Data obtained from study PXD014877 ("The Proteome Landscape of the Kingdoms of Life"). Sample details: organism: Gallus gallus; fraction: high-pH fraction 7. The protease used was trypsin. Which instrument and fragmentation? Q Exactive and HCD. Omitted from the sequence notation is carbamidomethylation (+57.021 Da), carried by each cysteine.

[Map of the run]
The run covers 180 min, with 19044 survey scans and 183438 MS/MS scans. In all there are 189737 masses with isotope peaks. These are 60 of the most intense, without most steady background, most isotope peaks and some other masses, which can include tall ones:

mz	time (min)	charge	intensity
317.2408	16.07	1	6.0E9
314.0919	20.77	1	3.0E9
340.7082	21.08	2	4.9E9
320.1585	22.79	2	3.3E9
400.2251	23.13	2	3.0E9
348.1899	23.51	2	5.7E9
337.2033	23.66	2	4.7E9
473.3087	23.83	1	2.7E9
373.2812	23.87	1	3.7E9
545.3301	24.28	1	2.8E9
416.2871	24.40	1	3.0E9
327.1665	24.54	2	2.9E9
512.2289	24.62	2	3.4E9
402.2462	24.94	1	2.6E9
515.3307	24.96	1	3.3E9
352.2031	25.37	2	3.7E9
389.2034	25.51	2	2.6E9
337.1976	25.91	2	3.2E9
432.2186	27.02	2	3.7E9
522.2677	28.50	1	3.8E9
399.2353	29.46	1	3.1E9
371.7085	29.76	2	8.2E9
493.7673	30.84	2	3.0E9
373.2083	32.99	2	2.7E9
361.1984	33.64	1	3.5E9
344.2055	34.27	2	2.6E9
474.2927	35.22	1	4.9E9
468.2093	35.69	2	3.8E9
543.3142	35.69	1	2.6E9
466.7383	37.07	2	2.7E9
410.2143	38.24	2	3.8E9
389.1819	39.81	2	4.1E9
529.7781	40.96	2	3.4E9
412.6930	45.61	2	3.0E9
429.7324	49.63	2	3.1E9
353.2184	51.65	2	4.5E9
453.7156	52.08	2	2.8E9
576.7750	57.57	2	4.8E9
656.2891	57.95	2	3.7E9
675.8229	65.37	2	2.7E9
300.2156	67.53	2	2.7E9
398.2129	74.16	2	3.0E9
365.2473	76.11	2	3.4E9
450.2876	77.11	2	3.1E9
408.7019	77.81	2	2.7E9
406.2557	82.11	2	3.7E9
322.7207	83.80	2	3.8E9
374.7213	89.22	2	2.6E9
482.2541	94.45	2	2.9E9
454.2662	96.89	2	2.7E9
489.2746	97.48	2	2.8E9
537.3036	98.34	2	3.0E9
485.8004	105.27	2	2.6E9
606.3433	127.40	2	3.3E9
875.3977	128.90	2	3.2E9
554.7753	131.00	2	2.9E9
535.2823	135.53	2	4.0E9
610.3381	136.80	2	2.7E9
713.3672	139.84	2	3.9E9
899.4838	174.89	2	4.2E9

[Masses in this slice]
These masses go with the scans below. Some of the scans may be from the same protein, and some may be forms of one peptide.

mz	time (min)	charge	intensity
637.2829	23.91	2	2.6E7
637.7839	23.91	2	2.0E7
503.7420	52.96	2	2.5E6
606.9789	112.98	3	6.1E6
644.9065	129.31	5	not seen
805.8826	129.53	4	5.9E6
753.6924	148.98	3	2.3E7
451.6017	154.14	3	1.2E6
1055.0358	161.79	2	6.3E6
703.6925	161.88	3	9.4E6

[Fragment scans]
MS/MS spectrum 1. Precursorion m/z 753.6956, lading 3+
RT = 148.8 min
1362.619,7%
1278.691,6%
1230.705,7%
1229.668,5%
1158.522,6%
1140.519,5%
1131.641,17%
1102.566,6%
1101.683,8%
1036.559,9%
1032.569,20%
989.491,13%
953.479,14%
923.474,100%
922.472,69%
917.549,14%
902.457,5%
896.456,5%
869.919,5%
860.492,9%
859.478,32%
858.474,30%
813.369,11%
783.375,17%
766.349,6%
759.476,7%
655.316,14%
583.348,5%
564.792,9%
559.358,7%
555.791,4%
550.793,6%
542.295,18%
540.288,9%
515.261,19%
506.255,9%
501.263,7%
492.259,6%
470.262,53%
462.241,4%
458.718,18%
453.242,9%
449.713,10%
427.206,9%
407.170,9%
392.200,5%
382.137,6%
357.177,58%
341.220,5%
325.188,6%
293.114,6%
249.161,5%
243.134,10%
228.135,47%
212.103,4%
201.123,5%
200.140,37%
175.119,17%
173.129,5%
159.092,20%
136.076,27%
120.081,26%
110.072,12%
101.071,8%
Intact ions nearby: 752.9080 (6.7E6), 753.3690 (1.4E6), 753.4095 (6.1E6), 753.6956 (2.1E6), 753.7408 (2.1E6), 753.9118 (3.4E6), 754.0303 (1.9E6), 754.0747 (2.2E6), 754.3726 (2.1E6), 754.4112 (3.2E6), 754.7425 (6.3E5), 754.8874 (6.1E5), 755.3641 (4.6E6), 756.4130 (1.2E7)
Proposed sequence: YGWLLHDGESFGLQDIHDR picked at isotope +1 (prob. 0.99)
Source protein: Mannosyl-oligosaccharide glucosidase (MOGS, A0A8V0XKB2)
Ions assigned:
internal LQD: 357.177
internal LQDI: 470.262
imm(Y): 136.076
imm(F): 120.081
imm(W): 159.092
y1: 175.119
y6: 783.375
y5: 655.316
y8: 953.479
imm(H): 110.072
y14²⁺: 813.369
y4: 540.288
y3: 427.206
b3: 407.170
imm(Q): 101.071
b12: 1362.619
y6-NH3: 766.349
b10: 1158.522
y15²⁺: 869.919
y7: 896.456
b10-H2O: 1140.519

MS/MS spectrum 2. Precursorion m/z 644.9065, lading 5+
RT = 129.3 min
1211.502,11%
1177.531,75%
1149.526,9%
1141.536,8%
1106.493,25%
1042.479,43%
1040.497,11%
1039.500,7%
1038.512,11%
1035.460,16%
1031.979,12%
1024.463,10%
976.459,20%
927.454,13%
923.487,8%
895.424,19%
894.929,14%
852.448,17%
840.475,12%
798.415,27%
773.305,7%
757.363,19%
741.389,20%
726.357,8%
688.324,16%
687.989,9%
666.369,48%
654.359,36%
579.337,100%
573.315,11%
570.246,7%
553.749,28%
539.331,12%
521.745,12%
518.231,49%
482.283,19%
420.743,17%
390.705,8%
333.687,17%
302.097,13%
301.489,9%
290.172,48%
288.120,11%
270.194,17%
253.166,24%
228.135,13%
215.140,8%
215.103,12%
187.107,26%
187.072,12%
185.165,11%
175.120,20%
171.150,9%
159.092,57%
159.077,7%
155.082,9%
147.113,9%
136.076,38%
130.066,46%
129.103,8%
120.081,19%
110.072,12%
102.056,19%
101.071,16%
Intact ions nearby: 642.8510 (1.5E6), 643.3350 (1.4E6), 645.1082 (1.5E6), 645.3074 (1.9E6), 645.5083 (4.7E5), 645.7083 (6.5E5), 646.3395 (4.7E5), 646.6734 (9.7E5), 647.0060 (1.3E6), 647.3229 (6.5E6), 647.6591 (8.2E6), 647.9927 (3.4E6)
Proposed sequence: LRPTADSGEDVQYSSYHYLDAWSPGLHR (prob. 0.99)
Source protein: Mannosyl-oligosaccharide glucosidase (MOGS, A0A8V0XKB2)
Ions assigned:
y5: 579.337
imm(W): 159.092
y5²⁺: 290.172
y6: 666.369
b10: 1042.479
imm(Y): 136.076
b6: 654.359
b8: 798.415
internal DV-CO: 187.107
b2-NH3: 253.166
y16²⁺: 976.459
b7: 741.389
y1: 175.120
imm(E): 102.056
y4: 482.283
y15²⁺ 13C: 895.424
y7: 852.448
b2: 270.194
y6²⁺: 333.687
b18²⁺: 1035.460
imm(Q): 101.071
y15²⁺: 894.929
b9: 927.454
internal GED: 302.097
internal VQ: 228.135
b5: 539.331
imm(H): 110.072
y17-NH3²⁺: 1031.979
internal AD: 187.072
b10²⁺: 521.745
internal DV: 215.103
y9: 1038.512
internal TAD: 288.120
y17²⁺: 1040.497
b10-H2O: 1024.463
b20²⁺: 1149.526
internal PG: 155.082
y8: 923.487
y12²⁺: 726.357
b8-H2O²⁺: 390.705
internal AD-CO: 159.077

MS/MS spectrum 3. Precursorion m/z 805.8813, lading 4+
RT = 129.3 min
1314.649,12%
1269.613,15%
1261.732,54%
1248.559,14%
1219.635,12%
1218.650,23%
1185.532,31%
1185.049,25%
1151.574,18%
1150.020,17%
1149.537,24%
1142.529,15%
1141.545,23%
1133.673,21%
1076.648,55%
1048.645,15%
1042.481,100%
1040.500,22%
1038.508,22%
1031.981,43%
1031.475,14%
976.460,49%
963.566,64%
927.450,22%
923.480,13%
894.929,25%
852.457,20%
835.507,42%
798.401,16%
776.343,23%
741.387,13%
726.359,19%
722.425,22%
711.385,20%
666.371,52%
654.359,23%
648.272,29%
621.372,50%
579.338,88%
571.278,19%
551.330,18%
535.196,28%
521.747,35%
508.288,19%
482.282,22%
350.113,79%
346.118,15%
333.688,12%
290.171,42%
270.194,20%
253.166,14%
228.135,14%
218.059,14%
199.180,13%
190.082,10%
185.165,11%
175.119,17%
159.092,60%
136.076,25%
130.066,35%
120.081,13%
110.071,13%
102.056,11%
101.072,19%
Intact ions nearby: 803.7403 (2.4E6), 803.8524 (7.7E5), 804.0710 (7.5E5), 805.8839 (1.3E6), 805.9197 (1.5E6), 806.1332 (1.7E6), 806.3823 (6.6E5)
The same neutral mass as scan 2, at another charge and at about the same time. The peaks in common include scan 2's y6²⁺, y7, y8, y9, y12²⁺, y15²⁺, y16²⁺ and y17²⁺.
Proposed sequence: LRPTADSGEDVQYSSYHYLDAWSPGLHR (prob. 0.99)
Source protein: Mannosyl-oligosaccharide glucosidase (MOGS, A0A8V0XKB2)
Ions assigned:
b10: 1042.481
y5: 579.338
imm(W): 159.092
y6: 666.371
y16²⁺: 976.460
y17-NH3²⁺: 1031.981
y5²⁺: 290.171
b10²⁺: 521.747
imm(Y): 136.076
y15²⁺: 894.929
b21²⁺: 1185.049
b20²⁺: 1149.537
b11: 1141.545
b6: 654.359
b9: 927.450
y4: 482.282
y9: 1038.508
y17²⁺: 1040.500
b2: 270.194
y7: 852.457
b11²⁺: 571.278
imm(Q): 101.072
y12²⁺: 726.359
y10: 1151.574
y1: 175.119
b8: 798.401
b12: 1269.613
internal VQ: 228.135
y17-H2O²⁺: 1031.475
b2-NH3: 253.166
y8: 923.480
b7: 741.387
imm(H): 110.071
y6²⁺: 333.688
y11: 1314.649
imm(E): 102.056

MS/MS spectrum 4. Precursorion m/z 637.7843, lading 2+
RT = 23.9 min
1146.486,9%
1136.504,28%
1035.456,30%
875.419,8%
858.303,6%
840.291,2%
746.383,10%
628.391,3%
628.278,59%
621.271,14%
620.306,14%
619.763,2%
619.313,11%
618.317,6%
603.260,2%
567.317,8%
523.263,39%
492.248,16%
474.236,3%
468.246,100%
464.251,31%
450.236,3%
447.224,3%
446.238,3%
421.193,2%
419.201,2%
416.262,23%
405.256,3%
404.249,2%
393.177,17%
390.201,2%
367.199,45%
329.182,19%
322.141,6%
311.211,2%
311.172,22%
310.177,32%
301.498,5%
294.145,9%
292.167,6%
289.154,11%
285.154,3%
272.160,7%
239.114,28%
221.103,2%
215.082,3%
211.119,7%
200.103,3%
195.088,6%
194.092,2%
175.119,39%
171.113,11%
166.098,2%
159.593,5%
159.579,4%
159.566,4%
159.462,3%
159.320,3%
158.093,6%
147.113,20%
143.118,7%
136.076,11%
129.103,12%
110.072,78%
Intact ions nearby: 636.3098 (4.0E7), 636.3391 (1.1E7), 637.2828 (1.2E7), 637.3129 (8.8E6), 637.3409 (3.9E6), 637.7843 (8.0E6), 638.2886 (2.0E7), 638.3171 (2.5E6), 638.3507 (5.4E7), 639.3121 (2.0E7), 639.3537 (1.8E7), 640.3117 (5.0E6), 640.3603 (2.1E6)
Proposed sequence: HTCEQSDGLAR picked at isotope +1 (prob. 0.99)
Source protein: Mannosyl-oligosaccharide glucosidase (MOGS, A0A8V0XKB2)
Ions assigned:
imm(H): 110.072
precursor-H2O²⁺: 628.278
y1: 175.119
y9: 1035.456
b2: 239.114
y10: 1136.504
y4: 416.262
y7: 746.383
y8: 875.419
a2: 211.119
y1-NH3: 158.093
b7: 858.303
y6: 618.317
b2-H2O: 221.103
b7-H2O: 840.291

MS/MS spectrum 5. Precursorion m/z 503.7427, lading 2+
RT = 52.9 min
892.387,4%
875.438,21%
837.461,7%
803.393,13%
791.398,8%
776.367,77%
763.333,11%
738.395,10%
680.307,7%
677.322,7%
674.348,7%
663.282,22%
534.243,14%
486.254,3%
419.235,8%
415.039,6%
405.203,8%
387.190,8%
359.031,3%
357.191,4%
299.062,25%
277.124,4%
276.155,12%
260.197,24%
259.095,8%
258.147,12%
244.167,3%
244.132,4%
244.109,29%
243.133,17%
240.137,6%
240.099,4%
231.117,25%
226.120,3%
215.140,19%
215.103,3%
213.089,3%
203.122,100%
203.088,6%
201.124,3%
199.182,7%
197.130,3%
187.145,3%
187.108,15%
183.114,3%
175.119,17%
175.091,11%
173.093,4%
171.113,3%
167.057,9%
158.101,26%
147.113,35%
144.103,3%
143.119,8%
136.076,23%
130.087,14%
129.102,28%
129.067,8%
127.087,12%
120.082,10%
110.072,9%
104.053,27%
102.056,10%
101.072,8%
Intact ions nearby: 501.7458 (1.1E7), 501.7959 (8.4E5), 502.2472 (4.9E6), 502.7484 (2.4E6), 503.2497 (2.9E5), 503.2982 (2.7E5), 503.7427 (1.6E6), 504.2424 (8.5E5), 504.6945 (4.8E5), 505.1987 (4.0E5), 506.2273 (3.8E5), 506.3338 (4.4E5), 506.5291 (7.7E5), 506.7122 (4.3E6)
Proposed sequence: MVLEEEEK (prob. 0.99)
Source protein: TBC1 domain family member 31 (TBC1D31, A0A8V0Y6U0)
Ions assigned:
a2: 203.122
y6: 776.367
y1: 147.113
y1-H2O: 129.102
imm(M): 104.053
b2: 231.117
y5: 663.282
y7: 875.438
internal LE-CO: 215.140
internal LE: 243.133
y4: 534.243
y1-NH3: 130.087
y2: 276.155
y2-H2O: 258.147
imm(E): 102.056
y3-H2O: 387.190
internal EE: 259.095
y3: 405.203

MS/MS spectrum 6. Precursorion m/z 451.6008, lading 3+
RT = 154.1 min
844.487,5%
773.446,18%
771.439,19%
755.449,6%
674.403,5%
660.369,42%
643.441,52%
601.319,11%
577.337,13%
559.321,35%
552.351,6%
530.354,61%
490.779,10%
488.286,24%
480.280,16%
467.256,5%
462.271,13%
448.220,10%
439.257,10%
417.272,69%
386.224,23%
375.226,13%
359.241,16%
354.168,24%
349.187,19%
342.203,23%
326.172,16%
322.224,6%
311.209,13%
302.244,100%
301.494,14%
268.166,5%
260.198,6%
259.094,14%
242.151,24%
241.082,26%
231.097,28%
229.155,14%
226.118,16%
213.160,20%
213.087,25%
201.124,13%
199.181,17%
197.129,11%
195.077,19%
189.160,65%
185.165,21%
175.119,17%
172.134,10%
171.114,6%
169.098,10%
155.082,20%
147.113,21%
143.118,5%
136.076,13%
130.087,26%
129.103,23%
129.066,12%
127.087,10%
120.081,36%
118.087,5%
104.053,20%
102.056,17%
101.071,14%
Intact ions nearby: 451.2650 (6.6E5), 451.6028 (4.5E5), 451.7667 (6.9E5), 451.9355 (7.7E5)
Proposed sequence: GALLGPALTAELAR (prob. 0.99)
Source protein: Mannosyl-oligosaccharide glucosidase (MOGS, A0A8V0XKB2)
Ions assigned:
y6: 660.369
y5: 559.321
b3: 242.151
y4: 488.286
y7: 773.446
y1: 175.119
imm(E): 102.056
y3: 359.241
a2: 101.071
y9-H2O²⁺: 462.271
b2: 129.066
y10-H2O²⁺: 490.779
y7-H2O: 755.449
y8: 844.487

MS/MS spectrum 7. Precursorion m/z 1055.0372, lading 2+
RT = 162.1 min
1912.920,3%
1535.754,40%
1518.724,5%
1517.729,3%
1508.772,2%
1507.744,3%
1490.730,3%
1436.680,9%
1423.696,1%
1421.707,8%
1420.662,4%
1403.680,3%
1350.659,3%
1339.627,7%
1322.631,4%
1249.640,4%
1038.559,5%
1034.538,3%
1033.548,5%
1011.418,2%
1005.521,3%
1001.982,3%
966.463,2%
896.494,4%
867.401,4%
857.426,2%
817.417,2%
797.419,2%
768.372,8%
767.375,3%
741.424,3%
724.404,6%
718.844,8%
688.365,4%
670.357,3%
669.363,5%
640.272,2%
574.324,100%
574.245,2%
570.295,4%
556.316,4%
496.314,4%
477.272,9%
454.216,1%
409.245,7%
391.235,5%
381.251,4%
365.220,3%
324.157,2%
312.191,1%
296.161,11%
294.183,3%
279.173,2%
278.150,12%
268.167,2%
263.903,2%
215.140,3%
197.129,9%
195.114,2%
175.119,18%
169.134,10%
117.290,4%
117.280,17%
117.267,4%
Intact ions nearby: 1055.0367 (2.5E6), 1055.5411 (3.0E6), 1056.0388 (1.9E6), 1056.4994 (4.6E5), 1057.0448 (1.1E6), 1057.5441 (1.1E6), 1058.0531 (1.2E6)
Proposed sequence: VPPEFVVQHSETANPPTLF (prob. 0.98)
Source protein: Mannosyl-oligosaccharide glucosidase (MOGS, A0A8V0XKB2)
Ions assigned:
y5: 574.324
b14: 1535.754
internal PPT-H2O: 278.150
internal PPT: 296.161
a2: 169.134
b2: 197.129
y4: 477.272
b13: 1421.707
b14²⁺: 768.372
internal PPTL: 409.245
b6: 669.363
b14-NH3: 1518.724
b9: 1033.548
b11: 1249.640
b5: 570.295
b8: 896.494
y6: 688.365
y5-H2O: 556.316
b13-H2O: 1403.680
b3: 294.183
b14-H2O: 1517.729
b12: 1350.659
y18²⁺: 1005.521
y6-H2O: 670.357
internal TL: 215.140
y17: 1912.920
internal PP: 195.114
internal PPE: 324.157
y2: 279.173
internal PTL: 312.191
y13-NH3: 1423.696

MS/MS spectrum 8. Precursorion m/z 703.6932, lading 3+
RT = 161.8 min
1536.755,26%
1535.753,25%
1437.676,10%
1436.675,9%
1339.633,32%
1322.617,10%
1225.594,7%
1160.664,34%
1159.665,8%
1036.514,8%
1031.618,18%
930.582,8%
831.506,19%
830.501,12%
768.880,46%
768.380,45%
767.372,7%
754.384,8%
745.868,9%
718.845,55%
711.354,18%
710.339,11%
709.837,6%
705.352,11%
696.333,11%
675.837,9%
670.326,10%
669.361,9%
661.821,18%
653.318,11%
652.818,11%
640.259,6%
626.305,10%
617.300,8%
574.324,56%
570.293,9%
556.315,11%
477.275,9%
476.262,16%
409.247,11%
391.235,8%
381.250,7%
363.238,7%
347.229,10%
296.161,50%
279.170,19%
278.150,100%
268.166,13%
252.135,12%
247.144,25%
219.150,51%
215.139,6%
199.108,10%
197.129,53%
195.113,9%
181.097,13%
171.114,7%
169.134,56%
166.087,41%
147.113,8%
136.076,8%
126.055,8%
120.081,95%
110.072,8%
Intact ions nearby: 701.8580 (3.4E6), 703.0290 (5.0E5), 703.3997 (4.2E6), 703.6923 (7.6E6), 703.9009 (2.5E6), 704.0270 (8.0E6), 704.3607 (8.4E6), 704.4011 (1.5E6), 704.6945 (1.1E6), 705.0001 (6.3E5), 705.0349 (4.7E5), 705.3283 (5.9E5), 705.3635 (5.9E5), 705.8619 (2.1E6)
The same neutral mass as scan 7, at another charge and at about the same time. Recurring here: that scan's b2, b5, b6, b14, b14²⁺, y2, y4 and y5.
Proposed sequence: VPPEFVVQHSETANPPTLF (prob. 0.99)
Source protein: Mannosyl-oligosaccharide glucosidase (MOGS, A0A8V0XKB2)
Ions assigned:
internal PPT-H2O: 278.150
imm(F): 120.081
y5: 574.324
a2: 169.134
b2: 197.129
internal PPT: 296.161
b14²⁺ 13C: 768.880
b14²⁺: 768.380
y1: 166.087
b14 13C: 1536.755
b14: 1535.753
y2: 279.170
b13²⁺: 711.354
y5-H2O: 556.315
internal PPTL: 409.247
b6: 669.361
y4: 477.275
b5: 570.293
b12²⁺: 675.837
imm(H): 110.072

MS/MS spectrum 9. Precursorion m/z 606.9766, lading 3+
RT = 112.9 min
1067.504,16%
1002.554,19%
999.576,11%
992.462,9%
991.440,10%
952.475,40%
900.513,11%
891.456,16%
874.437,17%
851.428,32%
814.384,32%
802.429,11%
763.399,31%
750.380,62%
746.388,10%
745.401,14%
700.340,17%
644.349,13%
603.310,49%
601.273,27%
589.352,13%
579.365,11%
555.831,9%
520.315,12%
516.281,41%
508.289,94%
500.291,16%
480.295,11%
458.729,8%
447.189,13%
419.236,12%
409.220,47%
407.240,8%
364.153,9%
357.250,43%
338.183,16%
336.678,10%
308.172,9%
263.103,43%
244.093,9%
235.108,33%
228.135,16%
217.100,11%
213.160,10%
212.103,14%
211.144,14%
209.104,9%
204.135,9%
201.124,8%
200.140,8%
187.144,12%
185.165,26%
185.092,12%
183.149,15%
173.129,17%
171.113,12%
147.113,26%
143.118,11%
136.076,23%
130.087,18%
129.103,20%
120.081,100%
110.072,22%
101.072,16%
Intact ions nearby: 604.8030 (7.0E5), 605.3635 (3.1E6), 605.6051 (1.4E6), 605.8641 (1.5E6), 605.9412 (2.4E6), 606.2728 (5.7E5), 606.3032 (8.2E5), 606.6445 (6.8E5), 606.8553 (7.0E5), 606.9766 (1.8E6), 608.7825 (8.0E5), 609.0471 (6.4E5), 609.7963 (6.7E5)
Proposed sequence: GTHSAFVNIQNEYPLK picked at isotope +1 (prob. 0.99)
Source protein: TBC1 domain family member 31 (TBC1D31, A0A8V0Y6U0)
Ions assigned:
imm(F): 120.081
y3: 357.250
b8: 814.384
y6: 763.399
b6: 601.273
y1: 147.113
imm(Y): 136.076
imm(H): 110.072
y1-H2O: 129.103
y1-NH3: 130.087
b7: 700.340
y7-NH3: 874.437
y7: 891.456
imm(Q): 101.072
y4: 520.315

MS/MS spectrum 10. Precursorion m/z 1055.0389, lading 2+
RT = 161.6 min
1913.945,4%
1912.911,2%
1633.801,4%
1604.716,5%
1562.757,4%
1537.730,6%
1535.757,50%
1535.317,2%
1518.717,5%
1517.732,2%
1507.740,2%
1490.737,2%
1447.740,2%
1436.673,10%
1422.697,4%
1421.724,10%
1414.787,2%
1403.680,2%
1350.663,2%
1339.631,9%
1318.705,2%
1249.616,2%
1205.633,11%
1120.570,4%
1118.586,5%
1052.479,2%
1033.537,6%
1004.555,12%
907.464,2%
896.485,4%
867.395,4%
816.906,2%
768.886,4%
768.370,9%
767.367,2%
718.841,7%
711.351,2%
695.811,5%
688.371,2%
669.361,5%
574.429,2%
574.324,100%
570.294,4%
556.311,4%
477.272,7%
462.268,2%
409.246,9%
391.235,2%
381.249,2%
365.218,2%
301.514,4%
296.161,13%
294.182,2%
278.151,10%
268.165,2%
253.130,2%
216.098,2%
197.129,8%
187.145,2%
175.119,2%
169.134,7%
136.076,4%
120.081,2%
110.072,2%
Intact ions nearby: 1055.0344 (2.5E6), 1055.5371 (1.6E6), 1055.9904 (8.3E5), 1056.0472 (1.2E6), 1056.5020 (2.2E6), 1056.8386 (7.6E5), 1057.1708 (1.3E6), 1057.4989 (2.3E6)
Same precursor as scan 7. The peaks in common include that scan's b12, b13, b14, b14²⁺, y4, y5, y6 and y17.
Proposed sequence: VPPEFVVQHSETANPPTLF (prob. 0.99)
Source protein: Mannosyl-oligosaccharide glucosidase (MOGS, A0A8V0XKB2)
Ions assigned:
y5: 574.324
b14: 1535.757
internal PPT: 296.161
internal PPT-H2O: 278.151
b13: 1421.724
b14²⁺: 768.370
internal PPTL: 409.246
b2: 197.129
y4: 477.272
a2: 169.134
b9: 1033.537
b6: 669.361
b14-NH3: 1518.717
b10: 1120.570
y13-H2O: 1422.697
b5: 570.294
b8: 896.485
y5-H2O: 556.311
b14-H2O: 1517.732
imm(F): 120.081
y6: 688.371
b11: 1249.616
b15²⁺: 816.906
y17: 1912.911
b13-H2O: 1403.680
imm(H): 110.072
b12: 1350.663
b3: 294.182
b13²⁺: 711.351

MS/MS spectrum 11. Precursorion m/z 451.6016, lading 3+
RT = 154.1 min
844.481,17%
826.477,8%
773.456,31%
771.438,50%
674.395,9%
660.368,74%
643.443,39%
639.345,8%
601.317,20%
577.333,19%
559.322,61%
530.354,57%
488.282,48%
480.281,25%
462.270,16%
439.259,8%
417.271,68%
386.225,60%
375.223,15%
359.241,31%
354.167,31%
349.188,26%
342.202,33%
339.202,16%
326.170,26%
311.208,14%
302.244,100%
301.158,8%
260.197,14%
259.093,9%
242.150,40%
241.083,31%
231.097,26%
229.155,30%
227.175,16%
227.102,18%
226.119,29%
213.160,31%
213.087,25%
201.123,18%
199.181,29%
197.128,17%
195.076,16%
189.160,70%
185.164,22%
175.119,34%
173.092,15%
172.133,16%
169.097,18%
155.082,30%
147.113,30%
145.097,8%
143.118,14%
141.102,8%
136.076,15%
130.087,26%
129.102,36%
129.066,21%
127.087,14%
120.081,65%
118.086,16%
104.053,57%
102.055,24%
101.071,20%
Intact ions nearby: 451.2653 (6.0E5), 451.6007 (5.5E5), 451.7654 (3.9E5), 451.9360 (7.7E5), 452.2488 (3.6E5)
Same precursor as scan 6 and at about the same time. Shared peaks include that scan's b3, y1, y3, y4, y5, y6, y7 and y8.
Proposed sequence: GALLGPALTAELAR (prob. 0.99)
Source protein: Mannosyl-oligosaccharide glucosidase (MOGS, A0A8V0XKB2)
Ions assigned:
y6: 660.368
y5: 559.322
y4: 488.282
b3: 242.150
y1: 175.119
y7: 773.456
y3: 359.241
internal GPA: 226.119
imm(E): 102.055
b2: 129.066
a2: 101.071
y8: 844.481
y9-H2O²⁺: 462.270
internal LGPA: 339.202
y8-H2O: 826.477

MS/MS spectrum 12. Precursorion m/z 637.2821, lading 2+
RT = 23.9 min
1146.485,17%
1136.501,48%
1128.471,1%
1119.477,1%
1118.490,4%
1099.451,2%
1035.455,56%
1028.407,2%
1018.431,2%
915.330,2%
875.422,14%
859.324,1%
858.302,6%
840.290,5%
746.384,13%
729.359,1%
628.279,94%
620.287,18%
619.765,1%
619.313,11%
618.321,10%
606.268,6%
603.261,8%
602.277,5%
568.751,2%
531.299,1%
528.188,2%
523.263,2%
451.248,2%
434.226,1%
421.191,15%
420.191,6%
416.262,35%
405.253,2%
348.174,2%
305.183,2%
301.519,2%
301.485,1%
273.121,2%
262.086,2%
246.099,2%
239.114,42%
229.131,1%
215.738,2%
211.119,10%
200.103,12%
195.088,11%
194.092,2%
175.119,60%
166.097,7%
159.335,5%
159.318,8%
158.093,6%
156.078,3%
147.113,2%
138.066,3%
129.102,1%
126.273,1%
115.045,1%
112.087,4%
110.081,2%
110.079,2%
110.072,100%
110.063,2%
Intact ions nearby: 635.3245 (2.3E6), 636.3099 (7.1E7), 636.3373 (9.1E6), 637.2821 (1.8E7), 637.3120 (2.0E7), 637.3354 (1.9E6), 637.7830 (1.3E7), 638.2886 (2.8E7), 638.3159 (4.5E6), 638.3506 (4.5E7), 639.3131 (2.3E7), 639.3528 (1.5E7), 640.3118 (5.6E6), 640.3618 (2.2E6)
Proposed sequence: HTCEQSDGLAR (prob. 0.99)
Source protein: Mannosyl-oligosaccharide glucosidase (MOGS, A0A8V0XKB2)
Ions assigned:
imm(H): 110.072
precursor-H2O²⁺: 628.279
y1: 175.119
y9: 1035.455
y10: 1136.501
b2: 239.114
y4: 416.262
y8: 875.422
y7: 746.384
y6: 618.321
a2: 211.119
y1-NH3: 158.093
b7: 858.302
b7-H2O: 840.290
y10-H2O: 1118.490
imm(R-NH3): 112.087
internal TC: 262.086
b9: 1028.407
b4: 528.188
y10²⁺: 568.751
b10: 1099.451
y9-NH3: 1018.431
b8: 915.330
y2-NH3: 229.131
y10-NH3: 1119.477
y7-NH3: 729.359

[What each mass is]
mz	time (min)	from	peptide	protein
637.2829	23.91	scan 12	HTCEQSDGLAR	MOGS
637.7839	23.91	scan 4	HTCEQSDGLAR picked at isotope +1	MOGS
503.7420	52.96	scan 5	MVLEEEEK	TBC1D31
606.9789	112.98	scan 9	GTHSAFVNIQNEYPLK picked at isotope +1	TBC1D31
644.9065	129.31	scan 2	LRPTADSGEDVQYSSYHYLDAWSPGLHR	MOGS
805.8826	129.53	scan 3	LRPTADSGEDVQYSSYHYLDAWSPGLHR	MOGS
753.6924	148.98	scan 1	YGWLLHDGESFGLQDIHDR picked at isotope +1	MOGS
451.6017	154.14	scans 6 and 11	GALLGPALTAELAR	MOGS
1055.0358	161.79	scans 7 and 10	VPPEFVVQHSETANPPTLF	MOGS
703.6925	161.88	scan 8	VPPEFVVQHSETANPPTLF	MOGS

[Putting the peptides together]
- Scans 1, 2, 3, 4, 6, 7, 8, 10, 11 and 12: 5 peptides of Mannosyl-oligosaccharide glucosidase (MOGS, A0A8V0XKB2). These scans cover residues 128-157, 237-264, 336-349 and 477-495 of its 820 residues.
- Scans 5 and 9: 2 peptides of TBC1 domain family member 31 (TBC1D31, A0A8V0Y6U0). These scans cover residues 454-469 and 743-750 of its 1044 residues.